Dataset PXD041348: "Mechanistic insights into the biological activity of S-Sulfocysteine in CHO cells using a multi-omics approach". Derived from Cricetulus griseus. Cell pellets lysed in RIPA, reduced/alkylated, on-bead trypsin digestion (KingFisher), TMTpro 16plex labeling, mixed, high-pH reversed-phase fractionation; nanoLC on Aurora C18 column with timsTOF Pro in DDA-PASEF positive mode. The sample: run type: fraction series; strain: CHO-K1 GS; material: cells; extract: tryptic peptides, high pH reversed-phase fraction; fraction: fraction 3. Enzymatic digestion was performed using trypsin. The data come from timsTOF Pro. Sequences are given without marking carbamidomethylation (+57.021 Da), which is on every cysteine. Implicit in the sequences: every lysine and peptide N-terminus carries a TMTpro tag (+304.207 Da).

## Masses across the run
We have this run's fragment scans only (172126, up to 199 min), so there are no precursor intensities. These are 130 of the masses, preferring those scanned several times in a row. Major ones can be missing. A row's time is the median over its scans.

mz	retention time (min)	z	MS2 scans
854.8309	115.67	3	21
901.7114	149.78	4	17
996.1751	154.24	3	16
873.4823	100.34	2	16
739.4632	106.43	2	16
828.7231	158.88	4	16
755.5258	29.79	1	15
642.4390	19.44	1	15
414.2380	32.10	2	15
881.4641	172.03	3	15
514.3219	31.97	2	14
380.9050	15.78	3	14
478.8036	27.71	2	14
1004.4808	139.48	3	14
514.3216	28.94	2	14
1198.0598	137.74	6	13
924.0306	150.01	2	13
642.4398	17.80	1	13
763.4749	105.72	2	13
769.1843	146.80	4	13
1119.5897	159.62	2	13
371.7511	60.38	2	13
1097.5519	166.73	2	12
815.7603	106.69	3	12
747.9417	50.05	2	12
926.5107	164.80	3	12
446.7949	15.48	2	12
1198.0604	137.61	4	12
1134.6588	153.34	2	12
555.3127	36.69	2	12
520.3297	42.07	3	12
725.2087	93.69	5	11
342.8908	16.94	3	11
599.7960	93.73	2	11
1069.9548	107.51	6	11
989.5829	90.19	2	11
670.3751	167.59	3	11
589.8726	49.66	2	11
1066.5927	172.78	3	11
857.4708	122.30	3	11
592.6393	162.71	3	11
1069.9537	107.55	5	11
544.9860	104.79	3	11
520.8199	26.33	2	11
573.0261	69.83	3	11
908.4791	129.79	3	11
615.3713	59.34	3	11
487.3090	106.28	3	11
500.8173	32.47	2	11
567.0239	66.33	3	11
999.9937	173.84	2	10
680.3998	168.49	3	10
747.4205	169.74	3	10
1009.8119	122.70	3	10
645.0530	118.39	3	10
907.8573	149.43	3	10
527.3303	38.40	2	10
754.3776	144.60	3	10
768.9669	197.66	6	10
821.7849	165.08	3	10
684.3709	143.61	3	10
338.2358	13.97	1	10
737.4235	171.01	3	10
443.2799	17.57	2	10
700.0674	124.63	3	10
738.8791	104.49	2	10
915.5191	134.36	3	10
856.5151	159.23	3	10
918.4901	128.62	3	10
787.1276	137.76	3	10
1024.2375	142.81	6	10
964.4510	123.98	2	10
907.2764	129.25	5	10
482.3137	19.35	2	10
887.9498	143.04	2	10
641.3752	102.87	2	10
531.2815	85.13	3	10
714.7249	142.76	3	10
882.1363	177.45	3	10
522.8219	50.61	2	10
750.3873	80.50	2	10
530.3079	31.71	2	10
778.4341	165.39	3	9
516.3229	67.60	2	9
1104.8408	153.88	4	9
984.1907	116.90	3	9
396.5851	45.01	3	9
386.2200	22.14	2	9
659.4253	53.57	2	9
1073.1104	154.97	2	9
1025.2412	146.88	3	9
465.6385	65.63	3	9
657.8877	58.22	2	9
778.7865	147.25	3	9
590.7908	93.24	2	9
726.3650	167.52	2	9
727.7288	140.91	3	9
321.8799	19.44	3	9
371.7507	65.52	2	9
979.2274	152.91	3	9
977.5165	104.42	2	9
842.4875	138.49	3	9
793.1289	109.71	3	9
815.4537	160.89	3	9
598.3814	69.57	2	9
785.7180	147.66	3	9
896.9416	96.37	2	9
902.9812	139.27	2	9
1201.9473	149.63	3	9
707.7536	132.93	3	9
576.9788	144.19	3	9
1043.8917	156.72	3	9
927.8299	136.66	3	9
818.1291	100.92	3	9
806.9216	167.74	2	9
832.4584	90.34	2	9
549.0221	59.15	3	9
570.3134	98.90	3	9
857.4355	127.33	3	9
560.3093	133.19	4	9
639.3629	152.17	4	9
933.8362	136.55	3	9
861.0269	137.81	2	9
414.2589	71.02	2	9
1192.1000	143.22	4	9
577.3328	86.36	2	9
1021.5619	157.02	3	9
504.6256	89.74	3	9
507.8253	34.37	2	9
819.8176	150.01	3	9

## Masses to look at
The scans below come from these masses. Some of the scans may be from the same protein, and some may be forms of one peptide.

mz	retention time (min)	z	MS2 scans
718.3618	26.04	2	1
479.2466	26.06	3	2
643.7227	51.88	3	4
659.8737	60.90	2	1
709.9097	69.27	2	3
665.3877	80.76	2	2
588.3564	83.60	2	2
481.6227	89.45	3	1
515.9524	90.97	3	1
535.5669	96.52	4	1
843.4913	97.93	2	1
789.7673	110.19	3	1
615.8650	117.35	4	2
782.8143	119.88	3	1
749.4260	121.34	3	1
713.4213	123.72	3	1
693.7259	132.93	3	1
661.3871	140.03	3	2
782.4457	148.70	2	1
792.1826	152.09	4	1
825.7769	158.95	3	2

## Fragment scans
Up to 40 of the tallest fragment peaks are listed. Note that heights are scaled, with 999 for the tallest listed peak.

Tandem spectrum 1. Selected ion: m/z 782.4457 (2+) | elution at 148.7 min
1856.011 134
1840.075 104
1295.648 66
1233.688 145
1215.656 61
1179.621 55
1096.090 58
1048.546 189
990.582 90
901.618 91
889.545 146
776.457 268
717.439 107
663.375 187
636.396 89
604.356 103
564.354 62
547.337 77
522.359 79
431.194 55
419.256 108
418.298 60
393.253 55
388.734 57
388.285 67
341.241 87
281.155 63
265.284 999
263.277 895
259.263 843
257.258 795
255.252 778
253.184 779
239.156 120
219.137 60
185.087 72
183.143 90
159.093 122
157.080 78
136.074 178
Possible identities: unassigned

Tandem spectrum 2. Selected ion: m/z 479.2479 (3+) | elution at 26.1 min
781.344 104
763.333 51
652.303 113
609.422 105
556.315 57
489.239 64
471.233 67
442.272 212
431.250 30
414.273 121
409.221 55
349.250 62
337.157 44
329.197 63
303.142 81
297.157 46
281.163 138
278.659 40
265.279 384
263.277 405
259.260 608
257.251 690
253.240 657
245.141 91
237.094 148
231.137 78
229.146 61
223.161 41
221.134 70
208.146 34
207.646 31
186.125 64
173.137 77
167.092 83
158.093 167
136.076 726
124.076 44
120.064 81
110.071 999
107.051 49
Possible identities: {"HNVEYEQGR": "secure, 99%"}
Fragment assignments:
781.344 104 y6
763.333 51 y6-H2O
652.303 113 y5
609.422 105 ?
556.315 57 b2
489.239 64 y4
471.233 67 y4-H2O
442.272 212 b1
431.250 30 ?
414.273 121 a1
409.221 55 ?
349.250 62 ?
337.157 44 ?
329.197 63 ?
303.142 81 ?
297.157 46 ?
281.163 138 ?
278.659 40 b2++
265.279 384 ?
263.277 405 ?
259.260 608 ?
257.251 690 ?
253.240 657 ?
245.141 91 ?
237.094 148 ?
231.137 78 ?
229.146 61 ?
223.161 41 ?
221.134 70 ?
208.146 34 ?
207.646 31 ?
186.125 64 ?
173.137 77 ?
167.092 83 ?
158.093 167 y1-NH3
136.076 726 Imm-Y
124.076 44 ?
120.064 81 ?
110.071 999 Imm-H
107.051 49 ?

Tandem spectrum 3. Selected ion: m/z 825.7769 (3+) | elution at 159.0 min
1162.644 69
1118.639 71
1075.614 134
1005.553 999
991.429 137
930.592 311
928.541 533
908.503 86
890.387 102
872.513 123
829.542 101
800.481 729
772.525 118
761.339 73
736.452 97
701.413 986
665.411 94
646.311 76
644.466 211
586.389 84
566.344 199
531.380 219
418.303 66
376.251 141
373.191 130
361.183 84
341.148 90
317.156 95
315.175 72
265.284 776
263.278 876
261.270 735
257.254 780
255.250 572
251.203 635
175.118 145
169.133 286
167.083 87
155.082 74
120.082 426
Possible identities: {"ILLQGTPVVQMTEDAVDGER": "probable, 90%"}
Fragment assignments:
1162.644 69 ?
1118.639 71 ?
1075.614 134 ?
1005.553 999 ?
991.429 137 y9
930.592 311 b6
928.541 533 ?
908.503 86 ?
890.387 102 y8
872.513 123 ?
829.542 101 b5
800.481 729 ?
772.525 118 b4
761.339 73 y7
736.452 97 ?
701.413 986 ?
665.411 94 ?
646.311 76 y6
644.466 211 b3
586.389 84 ?
566.344 199 ?
531.380 219 b2
418.303 66 b1
376.251 141 ?
373.191 130 ?
361.183 84 y3
341.148 90 ?
317.156 95 ?
315.175 72 ?
265.284 776 ?
263.278 876 ?
261.270 735 ?
257.254 780 ?
255.250 572 ?
251.203 635 ?
175.118 145 y1
169.133 286 ?
167.083 87 ?
155.082 74 ?
120.082 426 ?

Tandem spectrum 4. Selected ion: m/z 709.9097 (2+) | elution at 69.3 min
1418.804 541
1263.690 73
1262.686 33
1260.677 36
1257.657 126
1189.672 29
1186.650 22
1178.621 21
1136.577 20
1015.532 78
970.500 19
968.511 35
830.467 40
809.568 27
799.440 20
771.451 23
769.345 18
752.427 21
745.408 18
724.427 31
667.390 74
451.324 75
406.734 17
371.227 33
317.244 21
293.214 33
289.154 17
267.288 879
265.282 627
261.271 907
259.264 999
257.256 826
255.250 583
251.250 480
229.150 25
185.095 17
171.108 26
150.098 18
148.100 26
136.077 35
Possible identities: {"VGQYTDK": "probable, 90%"}
Fragment assignments:
1418.804 541 ?
1263.690 73 ?
1262.686 33 ?
1260.677 36 ?
1257.657 126 ?
1189.672 29 ?
1186.650 22 ?
1178.621 21 ?
1136.577 20 ?
1015.532 78 y6
970.500 19 ?
968.511 35 b6
830.467 40 y4
809.568 27 ?
799.440 20 ?
771.451 23 ?
769.345 18 ?
752.427 21 b4
745.408 18 ?
724.427 31 ?
667.390 74 y3
451.324 75 y1
406.734 17 y4-H2O++
371.227 33 ?
317.244 21 ?
293.214 33 ?
289.154 17 ?
267.288 879 ?
265.282 627 ?
261.271 907 ?
259.264 999 ?
257.256 826 ?
255.250 583 ?
251.250 480 ?
229.150 25 ?
185.095 17 ?
171.108 26 ?
150.098 18 ?
148.100 26 ?
136.077 35 Imm-Y

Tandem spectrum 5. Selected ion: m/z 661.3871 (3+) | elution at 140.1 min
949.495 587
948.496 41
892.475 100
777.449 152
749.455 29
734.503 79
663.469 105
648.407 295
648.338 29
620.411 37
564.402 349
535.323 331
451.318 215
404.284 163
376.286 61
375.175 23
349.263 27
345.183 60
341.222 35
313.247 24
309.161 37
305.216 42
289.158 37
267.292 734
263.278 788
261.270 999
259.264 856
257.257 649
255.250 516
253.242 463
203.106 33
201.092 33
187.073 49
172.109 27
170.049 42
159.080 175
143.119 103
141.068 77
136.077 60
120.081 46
Possible identities: {"VMIEDGLGEAVLK": "secure, 99%"}
Fragment assignments:
949.495 587 b6
948.496 41 ?
892.475 100 b5
777.449 152 b4
749.455 29 a4
734.503 79 y4
663.469 105 y3
648.407 295 b3
648.338 29 ?
620.411 37 a3
564.402 349 y2
535.323 331 b2
451.318 215 y1
404.284 163 b1
376.286 61 a1
375.175 23 ?
349.263 27 ?
345.183 60 ?
341.222 35 ?
313.247 24 ?
309.161 37 ?
305.216 42 cleaved tag
289.158 37 ?
267.292 734 ?
263.278 788 ?
261.270 999 ?
259.264 856 ?
257.257 649 ?
255.250 516 ?
253.242 463 ?
203.106 33 ?
201.092 33 ?
187.073 49 ?
172.109 27 ?
170.049 42 ?
159.080 175 ?
143.119 103 ?
141.068 77 ?
136.077 60 ?
120.081 46 ?

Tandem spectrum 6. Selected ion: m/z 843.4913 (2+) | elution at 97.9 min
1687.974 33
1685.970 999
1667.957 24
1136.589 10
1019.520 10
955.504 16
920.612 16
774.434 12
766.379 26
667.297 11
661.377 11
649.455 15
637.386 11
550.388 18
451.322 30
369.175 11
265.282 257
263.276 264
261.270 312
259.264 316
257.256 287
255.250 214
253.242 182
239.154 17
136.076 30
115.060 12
Possible identities: {"DSCVGTLVVK": "probable, 90%"}
Fragment assignments:
1687.974 33 ?
1685.970 999 parent
1667.957 24 ?
1136.589 10 b8
1019.520 10 b7-H2O
955.504 16 ?
920.612 16 y6
774.434 12 ?
766.379 26 b4
667.297 11 b3
661.377 11 ?
649.455 15 y3
637.386 11 ?
550.388 18 y2
451.322 30 y1
369.175 11 ?
265.282 257 ?
263.276 264 ?
261.270 312 ?
259.264 316 ?
257.256 287 ?
255.250 214 ?
253.242 182 ?
239.154 17 ?
136.076 30 ?
115.060 12 ?

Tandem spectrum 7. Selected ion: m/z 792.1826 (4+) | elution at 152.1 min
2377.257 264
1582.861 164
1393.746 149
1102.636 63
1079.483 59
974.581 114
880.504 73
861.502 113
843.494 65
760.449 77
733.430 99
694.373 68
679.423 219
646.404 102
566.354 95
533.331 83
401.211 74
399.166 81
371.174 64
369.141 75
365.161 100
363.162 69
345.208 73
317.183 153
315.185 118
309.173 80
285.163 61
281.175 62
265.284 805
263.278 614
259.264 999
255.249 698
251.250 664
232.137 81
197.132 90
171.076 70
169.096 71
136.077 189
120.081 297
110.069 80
Possible identities: unassigned

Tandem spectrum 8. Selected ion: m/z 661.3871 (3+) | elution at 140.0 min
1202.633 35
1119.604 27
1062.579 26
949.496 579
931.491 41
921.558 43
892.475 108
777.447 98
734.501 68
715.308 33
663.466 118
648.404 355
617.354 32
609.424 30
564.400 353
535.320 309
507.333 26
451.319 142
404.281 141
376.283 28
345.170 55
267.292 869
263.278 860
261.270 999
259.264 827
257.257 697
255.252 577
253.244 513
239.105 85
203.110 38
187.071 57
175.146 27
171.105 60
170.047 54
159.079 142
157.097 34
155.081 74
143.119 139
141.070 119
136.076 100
Same precursor as scan 5 and at about the same time. The peaks in common include scan 5's b3, b4, b5, b6, y1, y2, y3 and y4.
Possible identities: {"VMIEDGLGEAVLK": "secure, 99%"}
Fragment assignments:
1202.633 35 ?
1119.604 27 b8
1062.579 26 b7
949.496 579 b6
931.491 41 b6-H2O
921.558 43 ?
892.475 108 b5
777.447 98 b4
734.501 68 y4
715.308 33 ?
663.466 118 y3
648.404 355 b3
617.354 32 ?
609.424 30 ?
564.400 353 y2
535.320 309 b2
507.333 26 a2
451.319 142 y1
404.281 141 b1
376.283 28 a1
345.170 55 ?
267.292 869 ?
263.278 860 ?
261.270 999 ?
259.264 827 ?
257.257 697 ?
255.252 577 ?
253.244 513 ?
239.105 85 ?
203.110 38 ?
187.071 57 ?
175.146 27 ?
171.105 60 ?
170.047 54 ?
159.079 142 ?
157.097 34 ?
155.081 74 ?
143.119 139 ?
141.070 119 ?
136.076 100 ?

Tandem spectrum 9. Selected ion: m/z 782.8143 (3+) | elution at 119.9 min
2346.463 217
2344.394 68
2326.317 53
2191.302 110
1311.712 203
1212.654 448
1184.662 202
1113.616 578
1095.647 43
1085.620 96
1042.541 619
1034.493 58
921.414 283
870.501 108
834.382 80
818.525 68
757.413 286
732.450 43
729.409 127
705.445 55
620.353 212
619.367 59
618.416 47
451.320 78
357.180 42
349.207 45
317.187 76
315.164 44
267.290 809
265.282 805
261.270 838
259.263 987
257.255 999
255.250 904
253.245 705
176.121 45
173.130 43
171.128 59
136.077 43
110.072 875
Possible identities: {"TVIVTIETPDGVPIKR": "uncertain, 60%"}
Fragment assignments:
2346.463 217 ?
2344.394 68 ?
2326.317 53 ?
2191.302 110 ?
1311.712 203 ?
1212.654 448 ?
1184.662 202 ?
1113.616 578 ?
1095.647 43 ?
1085.620 96 ?
1042.541 619 ?
1034.493 58 ?
921.414 283 ?
870.501 108 ?
834.382 80 ?
818.525 68 b5
757.413 286 ?
732.450 43 ?
729.409 127 ?
705.445 55 ?
620.353 212 ?
619.367 59 ?
618.416 47 b3
451.320 78 ?
357.180 42 ?
349.207 45 ?
317.187 76 ?
315.164 44 ?
267.290 809 ?
265.282 805 ?
261.270 838 ?
259.263 987 ?
257.255 999 ?
255.250 904 ?
253.245 705 ?
176.121 45 ?
173.130 43 ?
171.128 59 ?
136.077 43 ?
110.072 875 ?

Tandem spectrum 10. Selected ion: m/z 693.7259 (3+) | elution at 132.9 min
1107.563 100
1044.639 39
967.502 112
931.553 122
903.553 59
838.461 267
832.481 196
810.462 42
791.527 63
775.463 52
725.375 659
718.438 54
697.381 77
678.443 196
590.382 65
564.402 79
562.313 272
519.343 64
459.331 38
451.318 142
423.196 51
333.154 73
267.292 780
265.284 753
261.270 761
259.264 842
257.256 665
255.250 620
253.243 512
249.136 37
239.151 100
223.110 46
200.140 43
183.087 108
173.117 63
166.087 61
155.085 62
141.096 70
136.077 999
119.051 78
Possible identities: {"AGEYIEASYLNLK": "secure, 99%"}
Fragment assignments:
1107.563 100 b8-H2O
1044.639 39 ?
967.502 112 b6
931.553 122 ?
903.553 59 ?
838.461 267 b5
832.481 196 ?
810.462 42 a5
791.527 63 y4
775.463 52 ?
725.375 659 b4
718.438 54 ?
697.381 77 a4
678.443 196 y3
590.382 65 ?
564.402 79 y2
562.313 272 b3
519.343 64 ?
459.331 38 ?
451.318 142 y1
423.196 51 ?
333.154 73 ?
267.292 780 ?
265.284 753 ?
261.270 761 ?
259.264 842 ?
257.256 665 ?
255.250 620 ?
253.243 512 ?
249.136 37 ?
239.151 100 ?
223.110 46 ?
200.140 43 ?
183.087 108 ?
173.117 63 ?
166.087 61 ?
155.085 62 ?
141.096 70 ?
136.077 999 Imm-Y
119.051 78 ?

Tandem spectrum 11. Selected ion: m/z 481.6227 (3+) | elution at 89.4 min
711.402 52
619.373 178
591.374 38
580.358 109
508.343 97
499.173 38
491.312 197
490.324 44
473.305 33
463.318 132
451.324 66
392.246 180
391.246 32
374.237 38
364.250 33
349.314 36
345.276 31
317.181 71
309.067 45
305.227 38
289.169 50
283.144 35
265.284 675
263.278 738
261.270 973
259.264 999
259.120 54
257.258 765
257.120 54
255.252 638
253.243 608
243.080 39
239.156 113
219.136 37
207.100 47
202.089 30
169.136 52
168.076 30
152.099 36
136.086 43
Possible identities: {"SVQLMEK": "probable, 90%"}
Fragment assignments:
711.402 52 y3
619.373 178 b3
591.374 38 a3
580.358 109 y2
508.343 97 ?
499.173 38 ?
491.312 197 b2
490.324 44 ?
473.305 33 b2-H2O
463.318 132 a2
451.324 66 y1
392.246 180 b1
391.246 32 ?
374.237 38 ?
364.250 33 a1
349.314 36 ?
345.276 31 ?
317.181 71 ?
309.067 45 ?
305.227 38 ?
289.169 50 ?
283.144 35 ?
265.284 675 ?
263.278 738 ?
261.270 973 ?
259.264 999 ?
259.120 54 ?
257.258 765 ?
257.120 54 ?
255.252 638 ?
253.243 608 ?
243.080 39 ?
239.156 113 ?
219.136 37 ?
207.100 47 ?
202.089 30 ?
169.136 52 ?
168.076 30 ?
152.099 36 ?
136.086 43 ?

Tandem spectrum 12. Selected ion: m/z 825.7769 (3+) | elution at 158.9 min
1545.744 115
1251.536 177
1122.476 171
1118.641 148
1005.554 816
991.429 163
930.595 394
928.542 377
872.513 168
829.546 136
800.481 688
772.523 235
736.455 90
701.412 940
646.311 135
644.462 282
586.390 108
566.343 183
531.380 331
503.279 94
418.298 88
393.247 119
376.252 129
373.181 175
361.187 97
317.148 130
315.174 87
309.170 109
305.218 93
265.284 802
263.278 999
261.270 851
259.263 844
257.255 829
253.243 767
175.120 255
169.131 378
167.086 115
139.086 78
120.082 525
Same precursor as scan 3 and at about the same time. Recurring here: that scan's b3, b4, b5, b6, y1, y3, y6 and y9.
Possible identities: {"ILLQGTPVVQMTEDAVDGER": "secure, 99%"}
Fragment assignments:
1545.744 115 y14
1251.536 177 ?
1122.476 171 y10
1118.641 148 ?
1005.554 816 ?
991.429 163 y9
930.595 394 b6
928.542 377 ?
872.513 168 ?
829.546 136 b5
800.481 688 ?
772.523 235 b4
736.455 90 ?
701.412 940 ?
646.311 135 y6
644.462 282 b3
586.390 108 ?
566.343 183 ?
531.380 331 b2
503.279 94 ?
418.298 88 b1
393.247 119 ?
376.252 129 ?
373.181 175 ?
361.187 97 y3
317.148 130 ?
315.174 87 ?
309.170 109 ?
305.218 93 ?
265.284 802 ?
263.278 999 ?
261.270 851 ?
259.263 844 ?
257.255 829 ?
253.243 767 ?
175.120 255 y1
169.131 378 ?
167.086 115 ?
139.086 78 ?
120.082 525 ?

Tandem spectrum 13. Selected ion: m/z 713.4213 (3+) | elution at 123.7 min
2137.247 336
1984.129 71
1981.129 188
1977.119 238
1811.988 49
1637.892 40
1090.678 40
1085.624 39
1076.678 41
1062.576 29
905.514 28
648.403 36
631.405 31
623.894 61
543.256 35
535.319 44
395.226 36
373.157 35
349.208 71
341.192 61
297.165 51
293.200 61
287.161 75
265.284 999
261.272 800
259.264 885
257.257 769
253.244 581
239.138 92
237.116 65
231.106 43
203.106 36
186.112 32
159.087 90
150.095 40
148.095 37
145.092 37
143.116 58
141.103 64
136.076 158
Compared with scan 8, this peptide measures about 156.10 Da heavier. The peaks in common include that scan's b2, b3 and b7.
Possible identities: {"VMIEDGLGEAVLKR": "probable, 90%"}
Fragment assignments:
2137.247 336 ?
1984.129 71 ?
1981.129 188 ?
1977.119 238 ?
1811.988 49 ?
1637.892 40 ?
1090.678 40 ?
1085.624 39 ?
1076.678 41 y7
1062.576 29 b7
905.514 28 ?
648.403 36 b3
631.405 31 ?
623.894 61 y9++
543.256 35 ?
535.319 44 b2
395.226 36 ?
373.157 35 ?
349.208 71 ?
341.192 61 ?
297.165 51 ?
293.200 61 ?
287.161 75 ?
265.284 999 ?
261.272 800 ?
259.264 885 ?
257.257 769 ?
253.244 581 ?
239.138 92 ?
237.116 65 ?
231.106 43 ?
203.106 36 ?
186.112 32 ?
159.087 90 ?
150.095 40 ?
148.095 37 ?
145.092 37 ?
143.116 58 ?
141.103 64 ?
136.076 158 ?

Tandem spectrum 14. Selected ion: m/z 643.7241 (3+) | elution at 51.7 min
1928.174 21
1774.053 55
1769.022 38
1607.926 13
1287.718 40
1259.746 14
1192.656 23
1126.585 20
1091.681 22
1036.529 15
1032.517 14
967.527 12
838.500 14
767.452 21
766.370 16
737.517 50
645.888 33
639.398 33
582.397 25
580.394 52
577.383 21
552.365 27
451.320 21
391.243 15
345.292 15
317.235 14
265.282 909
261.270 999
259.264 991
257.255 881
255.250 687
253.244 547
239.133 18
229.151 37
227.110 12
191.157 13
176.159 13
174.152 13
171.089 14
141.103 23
Possible identities: {"KPQEAQSTK": "probable, 90%"}
Fragment assignments:
1928.174 21 ?
1774.053 55 ?
1769.022 38 ?
1607.926 13 ?
1287.718 40 ?
1259.746 14 ?
1192.656 23 y8
1126.585 20 ?
1091.681 22 b4
1036.529 15 ?
1032.517 14 ?
967.527 12 y6
838.500 14 y5
767.452 21 y4
766.370 16 ?
737.517 50 b1
645.888 33 b6++
639.398 33 y3
582.397 25 ?
580.394 52 ?
577.383 21 ?
552.365 27 y2
451.320 21 y1
391.243 15 ?
345.292 15 ?
317.235 14 ?
265.282 909 ?
261.270 999 ?
259.264 991 ?
257.255 881 ?
255.250 687 ?
253.244 547 ?
239.133 18 ?
229.151 37 ?
227.110 12 ?
191.157 13 ?
176.159 13 ?
174.152 13 ?
171.089 14 ?
141.103 23 ?

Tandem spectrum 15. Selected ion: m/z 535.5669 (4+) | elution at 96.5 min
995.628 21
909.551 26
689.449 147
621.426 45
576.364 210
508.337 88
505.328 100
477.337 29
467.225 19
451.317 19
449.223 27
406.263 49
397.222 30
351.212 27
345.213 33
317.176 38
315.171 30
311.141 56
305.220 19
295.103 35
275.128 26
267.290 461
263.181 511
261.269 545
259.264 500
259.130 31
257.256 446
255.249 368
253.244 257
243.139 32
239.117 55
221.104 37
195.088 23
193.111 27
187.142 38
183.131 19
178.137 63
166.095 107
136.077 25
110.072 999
Possible identities: {"TVAIHTLDPEHLGK": "secure, 99%"}
Fragment assignments:
995.628 21 ?
909.551 26 b6-H2O
689.449 147 b4
621.426 45 y3
576.364 210 b3
508.337 88 y2
505.328 100 b2
477.337 29 a2
467.225 19 internal HTLD
451.317 19 y1
449.223 27 ?
406.263 49 b1
397.222 30 ?
351.212 27 ?
345.213 33 ?
317.176 38 ?
315.171 30 ?
311.141 56 ?
305.220 19 ?
295.103 35 ?
275.128 26 ?
267.290 461 ?
263.181 511 ?
261.269 545 ?
259.264 500 ?
259.130 31 ?
257.256 446 ?
255.249 368 ?
253.244 257 ?
243.139 32 ?
239.117 55 ?
221.104 37 ?
195.088 23 ?
193.111 27 ?
187.142 38 ?
183.131 19 ?
178.137 63 ?
166.095 107 ?
136.077 25 ?
110.072 999 Imm-H

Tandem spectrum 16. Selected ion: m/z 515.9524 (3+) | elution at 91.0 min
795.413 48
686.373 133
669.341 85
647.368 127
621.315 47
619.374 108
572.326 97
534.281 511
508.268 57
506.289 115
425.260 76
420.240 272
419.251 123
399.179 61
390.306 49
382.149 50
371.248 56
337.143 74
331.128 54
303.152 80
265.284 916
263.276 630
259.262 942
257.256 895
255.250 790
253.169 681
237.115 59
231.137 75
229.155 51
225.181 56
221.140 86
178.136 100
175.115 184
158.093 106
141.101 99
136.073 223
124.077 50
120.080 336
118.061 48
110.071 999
Possible identities: {"DNLNVNFHLR": "secure, 99%"}
Fragment assignments:
795.413 48 ?
686.373 133 y5
669.341 85 y5-NH3
647.368 127 b3
621.315 47 b8-NH3++
619.374 108 a3
572.326 97 y4
534.281 511 b2
508.268 57 ?
506.289 115 a2
425.260 76 y3
420.240 272 b1
419.251 123 ?
399.179 61 internal NFH
390.306 49 ?
382.149 50 ?
371.248 56 ?
337.143 74 ?
331.128 54 ?
303.152 80 ?
265.284 916 ?
263.276 630 ?
259.262 942 ?
257.256 895 ?
255.250 790 ?
253.169 681 ?
237.115 59 ?
231.137 75 ?
229.155 51 ?
225.181 56 ?
221.140 86 ?
178.136 100 ?
175.115 184 ?
158.093 106 y1-NH3
141.101 99 ?
136.073 223 ?
124.077 50 ?
120.080 336 Imm-F
118.061 48 ?
110.071 999 Imm-H

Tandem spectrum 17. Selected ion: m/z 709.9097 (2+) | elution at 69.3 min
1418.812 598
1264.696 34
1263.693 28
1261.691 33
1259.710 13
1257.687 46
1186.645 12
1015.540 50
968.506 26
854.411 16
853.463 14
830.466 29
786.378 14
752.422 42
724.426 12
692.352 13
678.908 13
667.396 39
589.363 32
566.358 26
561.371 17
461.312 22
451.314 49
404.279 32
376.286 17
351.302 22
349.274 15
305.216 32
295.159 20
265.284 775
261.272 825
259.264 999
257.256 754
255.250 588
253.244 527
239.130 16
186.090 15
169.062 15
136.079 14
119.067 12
Same precursor as scan 4 and at about the same time. Shared peaks include that scan's b4, b6, y1, y3, y4 and y6.
Possible identities: {"VGQYTDK": "probable, 90%"}
Fragment assignments:
1418.812 598 parent
1264.696 34 ?
1263.693 28 ?
1261.691 33 ?
1259.710 13 ?
1257.687 46 ?
1186.645 12 ?
1015.540 50 y6
968.506 26 b6
854.411 16 ?
853.463 14 b5
830.466 29 y4
786.378 14 ?
752.422 42 b4
724.426 12 ?
692.352 13 ?
678.908 13 ?
667.396 39 y3
589.363 32 b3
566.358 26 y2
561.371 17 a3
461.312 22 b2
451.314 49 y1
404.279 32 b1
376.286 17 a1
351.302 22 ?
349.274 15 ?
305.216 32 cleaved tag
295.159 20 ?
265.284 775 ?
261.272 825 ?
259.264 999 ?
257.256 754 ?
255.250 588 ?
253.244 527 ?
239.130 16 ?
186.090 15 ?
169.062 15 ?
136.079 14 ?
119.067 12 ?

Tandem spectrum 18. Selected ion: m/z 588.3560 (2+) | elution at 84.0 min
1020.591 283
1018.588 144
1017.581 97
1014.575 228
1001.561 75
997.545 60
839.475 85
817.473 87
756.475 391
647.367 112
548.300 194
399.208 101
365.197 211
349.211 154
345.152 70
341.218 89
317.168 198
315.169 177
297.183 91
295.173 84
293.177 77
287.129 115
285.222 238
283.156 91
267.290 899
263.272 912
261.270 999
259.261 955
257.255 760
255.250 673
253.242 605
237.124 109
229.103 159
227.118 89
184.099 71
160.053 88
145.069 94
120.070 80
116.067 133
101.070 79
Possible identities: {"DQVLGLAR": "probable, 90%"}
Fragment assignments:
1020.591 283 ?
1018.588 144 ?
1017.581 97 ?
1014.575 228 ?
1001.561 75 ?
997.545 60 ?
839.475 85 ?
817.473 87 b5
756.475 391 y7
647.367 112 b3
548.300 194 b2
399.208 101 ?
365.197 211 ?
349.211 154 ?
345.152 70 ?
341.218 89 ?
317.168 198 ?
315.169 177 ?
297.183 91 ?
295.173 84 ?
293.177 77 ?
287.129 115 ?
285.222 238 ?
283.156 91 ?
267.290 899 ?
263.272 912 ?
261.270 999 ?
259.261 955 ?
257.255 760 ?
255.250 673 ?
253.242 605 ?
237.124 109 ?
229.103 159 ?
227.118 89 ?
184.099 71 ?
160.053 88 ?
145.069 94 ?
120.070 80 ?
116.067 133 ?
101.070 79 Imm-Q

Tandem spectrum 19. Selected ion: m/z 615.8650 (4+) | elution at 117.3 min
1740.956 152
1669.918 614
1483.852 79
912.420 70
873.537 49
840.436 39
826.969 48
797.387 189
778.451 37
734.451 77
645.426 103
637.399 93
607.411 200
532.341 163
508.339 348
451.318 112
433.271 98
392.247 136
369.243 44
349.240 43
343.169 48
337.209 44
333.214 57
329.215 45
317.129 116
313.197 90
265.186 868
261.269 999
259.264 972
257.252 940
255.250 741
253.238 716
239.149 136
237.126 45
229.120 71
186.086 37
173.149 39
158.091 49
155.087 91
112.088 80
Possible identities: {"QVLLDGVRPSNADALVGK": "secure, 99%"}
Fragment assignments:
1740.956 152 b14
1669.918 614 b13
1483.852 79 b11
912.420 70 ?
873.537 49 b5
840.436 39 ?
826.969 48 ?
797.387 189 ?
778.451 37 ?
734.451 77 ?
645.426 103 b3
637.399 93 ?
607.411 200 y3
532.341 163 b2
508.339 348 y2
451.318 112 y1
433.271 98 b1
392.247 136 ?
369.243 44 ?
349.240 43 ?
343.169 48 ?
337.209 44 ?
333.214 57 ?
329.215 45 ?
317.129 116 ?
313.197 90 internal GVR
265.186 868 ?
261.269 999 ?
259.264 972 ?
257.252 940 ?
255.250 741 ?
253.238 716 ?
239.149 136 ?
237.126 45 ?
229.120 71 ?
186.086 37 ?
173.149 39 ?
158.091 49 ?
155.087 91 ?
112.088 80 Imm-R-NH3

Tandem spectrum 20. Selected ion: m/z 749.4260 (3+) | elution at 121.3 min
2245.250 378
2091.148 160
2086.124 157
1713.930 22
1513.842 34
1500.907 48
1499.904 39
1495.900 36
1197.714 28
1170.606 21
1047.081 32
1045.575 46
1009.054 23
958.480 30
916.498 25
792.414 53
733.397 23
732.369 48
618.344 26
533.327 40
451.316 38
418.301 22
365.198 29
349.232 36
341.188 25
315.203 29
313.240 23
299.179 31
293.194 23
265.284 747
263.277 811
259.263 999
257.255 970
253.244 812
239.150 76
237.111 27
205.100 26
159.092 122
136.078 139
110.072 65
Possible identities: {"LDAEWEEWKK": "probable, 90%"}
Fragment assignments:
2245.250 378 ?
2091.148 160 ?
2086.124 157 ?
1713.930 22 y8
1513.842 34 y6
1500.907 48 ?
1499.904 39 ?
1495.900 36 ?
1197.714 28 ?
1170.606 21 ?
1047.081 32 ?
1045.575 46 ?
1009.054 23 ?
958.480 30 ?
916.498 25 ?
792.414 53 ?
733.397 23 b4
732.369 48 ?
618.344 26 ?
533.327 40 b2
451.316 38 y1
418.301 22 b1
365.198 29 ?
349.232 36 ?
341.188 25 ?
315.203 29 ?
313.240 23 ?
299.179 31 ?
293.194 23 ?
265.284 747 ?
263.277 811 ?
259.263 999 ?
257.255 970 ?
253.244 812 ?
239.150 76 ?
237.111 27 ?
205.100 26 ?
159.092 122 Imm-W
136.078 139 ?
110.072 65 ?

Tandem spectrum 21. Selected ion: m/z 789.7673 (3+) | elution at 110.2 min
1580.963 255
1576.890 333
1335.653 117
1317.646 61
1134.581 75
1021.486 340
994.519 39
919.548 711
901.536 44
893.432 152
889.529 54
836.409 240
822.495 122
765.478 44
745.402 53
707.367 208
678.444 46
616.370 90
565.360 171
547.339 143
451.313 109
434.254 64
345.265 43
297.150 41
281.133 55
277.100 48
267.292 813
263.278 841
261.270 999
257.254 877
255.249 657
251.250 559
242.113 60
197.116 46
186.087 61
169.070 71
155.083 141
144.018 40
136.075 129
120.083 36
Possible identities: {"EICEGQINSLPGSINK": "secure, 99%"}
Fragment assignments:
1580.963 255 ?
1576.890 333 ?
1335.653 117 b9
1317.646 61 b9-H2O
1134.581 75 b7
1021.486 340 b6
994.519 39 ?
919.548 711 y6
901.536 44 y6-H2O
893.432 152 b5
889.529 54 ?
836.409 240 b4
822.495 122 y5
765.478 44 y4
745.402 53 ?
707.367 208 b3
678.444 46 y3
616.370 90 ?
565.360 171 y2
547.339 143 b2
451.313 109 y1
434.254 64 b1
345.265 43 ?
297.150 41 ?
281.133 55 ?
277.100 48 ?
267.292 813 ?
263.278 841 ?
261.270 999 ?
257.254 877 ?
255.249 657 ?
251.250 559 ?
242.113 60 internal PGS
197.116 46 ?
186.087 61 ?
169.070 71 ?
155.083 141 ?
144.018 40 ?
136.075 129 ?
120.083 36 ?

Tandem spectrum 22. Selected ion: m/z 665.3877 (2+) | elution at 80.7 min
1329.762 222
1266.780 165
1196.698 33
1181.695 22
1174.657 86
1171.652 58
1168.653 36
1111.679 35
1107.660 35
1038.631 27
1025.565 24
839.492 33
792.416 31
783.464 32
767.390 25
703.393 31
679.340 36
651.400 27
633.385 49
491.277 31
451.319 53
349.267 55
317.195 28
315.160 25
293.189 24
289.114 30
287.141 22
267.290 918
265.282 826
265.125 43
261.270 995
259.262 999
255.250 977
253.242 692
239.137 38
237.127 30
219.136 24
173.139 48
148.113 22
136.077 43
Possible identities: {"ADGMLSK": "probable, 90%"}
Fragment assignments:
1329.762 222 parent
1266.780 165 ?
1196.698 33 ?
1181.695 22 ?
1174.657 86 ?
1171.652 58 ?
1168.653 36 ?
1111.679 35 ?
1107.660 35 ?
1038.631 27 ?
1025.565 24 ?
839.492 33 y5
792.416 31 b5
783.464 32 ?
767.390 25 ?
703.393 31 ?
679.340 36 b4
651.400 27 ?
633.385 49 ?
491.277 31 b2
451.319 53 y1
349.267 55 ?
317.195 28 ?
315.160 25 ?
293.189 24 ?
289.114 30 ?
287.141 22 ?
267.290 918 ?
265.282 826 ?
265.125 43 ?
261.270 995 ?
259.262 999 ?
255.250 977 ?
253.242 692 ?
239.137 38 ?
237.127 30 ?
219.136 24 ?
173.139 48 ?
148.113 22 ?
136.077 43 ?

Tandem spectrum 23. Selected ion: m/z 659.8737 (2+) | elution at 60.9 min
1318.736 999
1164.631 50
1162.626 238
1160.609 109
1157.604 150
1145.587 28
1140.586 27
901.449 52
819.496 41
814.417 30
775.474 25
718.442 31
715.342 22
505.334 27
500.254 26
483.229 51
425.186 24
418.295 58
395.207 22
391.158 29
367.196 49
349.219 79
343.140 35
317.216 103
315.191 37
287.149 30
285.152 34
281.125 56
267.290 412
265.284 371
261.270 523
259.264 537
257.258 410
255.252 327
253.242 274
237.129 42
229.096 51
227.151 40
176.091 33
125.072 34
Possible identities: {"LSVNTPNNR": "probable, 90%"}
Fragment assignments:
1318.736 999 parent
1164.631 50 ?
1162.626 238 ?
1160.609 109 ?
1157.604 150 ?
1145.587 28 ?
1140.586 27 ?
901.449 52 y8
819.496 41 b5
814.417 30 y7
775.474 25 ?
718.442 31 b4
715.342 22 y6
505.334 27 b2
500.254 26 y4
483.229 51 y4-NH3
425.186 24 ?
418.295 58 b1
395.207 22 ?
391.158 29 ?
367.196 49 ?
349.219 79 ?
343.140 35 ?
317.216 103 ?
315.191 37 ?
287.149 30 ?
285.152 34 ?
281.125 56 ?
267.290 412 ?
265.284 371 ?
261.270 523 ?
259.264 537 ?
257.258 410 ?
255.252 327 ?
253.242 274 ?
237.129 42 ?
229.096 51 ?
227.151 40 ?
176.091 33 ?
125.072 34 ?

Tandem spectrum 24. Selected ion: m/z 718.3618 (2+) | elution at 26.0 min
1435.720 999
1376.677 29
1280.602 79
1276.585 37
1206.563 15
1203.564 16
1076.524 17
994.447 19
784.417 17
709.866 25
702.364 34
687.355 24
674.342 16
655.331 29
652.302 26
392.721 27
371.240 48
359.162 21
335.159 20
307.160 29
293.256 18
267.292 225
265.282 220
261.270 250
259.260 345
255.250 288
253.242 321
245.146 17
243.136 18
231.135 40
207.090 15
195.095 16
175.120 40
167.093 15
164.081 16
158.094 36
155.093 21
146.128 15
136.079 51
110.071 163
Possible identities: {"HNVEYEQGR": "probable, 90%"}
Fragment assignments:
1435.720 999 parent
1376.677 29 ?
1280.602 79 ?
1276.585 37 ?
1206.563 15 ?
1203.564 16 ?
1076.524 17 b6
994.447 19 y8
784.417 17 b4
709.866 25 parent-NH3++
702.364 34 ?
687.355 24 ?
674.342 16 ?
655.331 29 ?
652.302 26 y5
392.721 27 b4++
371.240 48 ?
359.162 21 ?
335.159 20 ?
307.160 29 ?
293.256 18 ?
267.292 225 ?
265.282 220 ?
261.270 250 ?
259.260 345 ?
255.250 288 ?
253.242 321 ?
245.146 17 ?
243.136 18 ?
231.135 40 ?
207.090 15 ?
195.095 16 ?
175.120 40 y1
167.093 15 ?
164.081 16 ?
158.094 36 y1-NH3
155.093 21 ?
146.128 15 ?
136.079 51 ?
110.071 163 Imm-H

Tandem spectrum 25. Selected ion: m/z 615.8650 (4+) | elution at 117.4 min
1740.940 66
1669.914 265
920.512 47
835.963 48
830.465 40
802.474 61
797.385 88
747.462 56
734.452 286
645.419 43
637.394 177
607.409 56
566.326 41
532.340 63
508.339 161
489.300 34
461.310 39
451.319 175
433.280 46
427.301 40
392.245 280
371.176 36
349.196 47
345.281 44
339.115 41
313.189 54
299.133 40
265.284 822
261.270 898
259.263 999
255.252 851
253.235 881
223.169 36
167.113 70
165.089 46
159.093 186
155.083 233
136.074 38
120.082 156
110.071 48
Same precursor as scan 19 and at about the same time. Recurring here: scan 19's b2, b3, b13, b14, y1, y2 and y3.
Possible identities: {"QVLLDGVRPSNADALVGK": "probable, 90%"}
Fragment assignments:
1740.940 66 b14
1669.914 265 b13
920.512 47 ?
835.963 48 ?
830.465 40 ?
802.474 61 ?
797.385 88 ?
747.462 56 ?
734.452 286 ?
645.419 43 b3
637.394 177 ?
607.409 56 y3
566.326 41 ?
532.340 63 b2
508.339 161 y2
489.300 34 y7++
461.310 39 ?
451.319 175 y1
433.280 46 ?
427.301 40 ?
392.245 280 ?
371.176 36 ?
349.196 47 ?
345.281 44 ?
339.115 41 ?
313.189 54 ?
299.133 40 ?
265.284 822 ?
261.270 898 ?
259.263 999 ?
255.252 851 ?
253.235 881 ?
223.169 36 ?
167.113 70 ?
165.089 46 ?
159.093 186 ?
155.083 233 ?
136.074 38 ?
120.082 156 ?
110.071 48 ?

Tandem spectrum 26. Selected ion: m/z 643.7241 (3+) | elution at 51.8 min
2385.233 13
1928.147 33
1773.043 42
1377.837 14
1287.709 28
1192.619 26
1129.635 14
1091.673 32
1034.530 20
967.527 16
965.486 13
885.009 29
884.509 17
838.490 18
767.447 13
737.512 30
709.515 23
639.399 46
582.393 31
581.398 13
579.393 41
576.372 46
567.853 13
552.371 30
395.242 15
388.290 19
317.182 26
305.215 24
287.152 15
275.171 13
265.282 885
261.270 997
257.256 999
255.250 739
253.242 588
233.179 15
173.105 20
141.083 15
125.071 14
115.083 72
The same precursor as scan 14 and at about the same time. The peaks in common include that scan's b1, b4, y2, y3, y4, y5 and y6.
Possible identities: {"KPQEAQSTK": "probable, 90%"}
Fragment assignments:
2385.233 13 ?
1928.147 33 ?
1773.043 42 ?
1377.837 14 ?
1287.709 28 ?
1192.619 26 y8
1129.635 14 ?
1091.673 32 b4
1034.530 20 ?
967.527 16 y6
965.486 13 ?
885.009 29 ?
884.509 17 ?
838.490 18 y5
767.447 13 y4
737.512 30 b1
709.515 23 a1
639.399 46 y3
582.393 31 ?
581.398 13 ?
579.393 41 ?
576.372 46 ?
567.853 13 ?
552.371 30 y2
395.242 15 ?
388.290 19 ?
317.182 26 ?
305.215 24 cleaved tag
287.152 15 ?
275.171 13 ?
265.282 885 ?
261.270 997 ?
257.256 999 ?
255.250 739 ?
253.242 588 ?
233.179 15 ?
173.105 20 ?
141.083 15 ?
125.071 14 ?
115.083 72 ?

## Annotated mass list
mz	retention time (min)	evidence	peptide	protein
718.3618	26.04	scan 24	HNVEYEQGR	Protein CTLA-2-beta (G3IGW0)
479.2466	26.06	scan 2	HNVEYEQGR	Protein CTLA-2-beta (G3IGW0)
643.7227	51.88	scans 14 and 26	KPQEAQSTK	Complement C3 (A0A8C2LJN1)
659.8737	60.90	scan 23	LSVNTPNNR	Complement C3 (A0A8C2LJN1)
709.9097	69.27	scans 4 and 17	VGQYTDK	Complement C3 (A0A8C2LJN1)
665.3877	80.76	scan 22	ADGMLSK	Complement C3 (A0A8C2LJN1)
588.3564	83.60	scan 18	DQVLGLAR	Complement C3 (A0A8C2LJN1)
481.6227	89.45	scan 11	SVQLMEK	Complement C3 (A0A8C2LJN1)
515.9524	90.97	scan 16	DNLNVNFHLR	Complement C3 (A0A8C2LJN1)
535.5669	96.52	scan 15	TVAIHTLDPEHLGK	Complement C3 (A0A8C2LJN1)
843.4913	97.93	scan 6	DSCVGTLVVK	Complement C3 (A0A8C2LJN1)
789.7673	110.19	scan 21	EICEGQINSLPGSINK	Complement C3 (A0A8C2LJN1)
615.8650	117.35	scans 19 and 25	QVLLDGVRPSNADALVGK	Complement C3 (A0A8C2LJN1)
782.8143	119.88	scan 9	TVIVTIETPDGVPIKR (uncertain)	Complement C3 (A0A8C2LJN1), if the peptide is right
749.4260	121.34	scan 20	LDAEWEEWKK	Protein CTLA-2-beta (G3IGW0)
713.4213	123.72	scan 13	VMIEDGLGEAVLKR	Complement C3 (A0A8C2LJN1)
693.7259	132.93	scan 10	AGEYIEASYLNLK	Complement C3 (A0A8C2LJN1)
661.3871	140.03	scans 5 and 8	VMIEDGLGEAVLK	Complement C3 (A0A8C2LJN1)
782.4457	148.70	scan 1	unknown	-
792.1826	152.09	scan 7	unknown	-
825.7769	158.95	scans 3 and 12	ILLQGTPVVQMTEDAVDGER	Complement C3 (A0A8C2LJN1)

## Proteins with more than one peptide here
- Scans 2, 20 and 24: 2 peptides of Protein CTLA-2-beta (I79_023037, G3IGW0). These scans cover residues 12-21 and 49-57 of its 100 residues.
- Scans 3, 4, 5, 6, 8, 10, 11, 12, 13, 14, 15, 16, 17, 18, 19, 21, 22, 23, 25 and 26: 15 peptides of Complement C3 (C3, A0A8C2LJN1). These scans cover residues 292-323, 409-417, 469-478, 557-566, 672-678, 683-689, 742-749, 942-955, 981-1000, 1157-1185, 1379-1387 and 1501-1507 of its 1666 residues. Scan 9 may belong here too.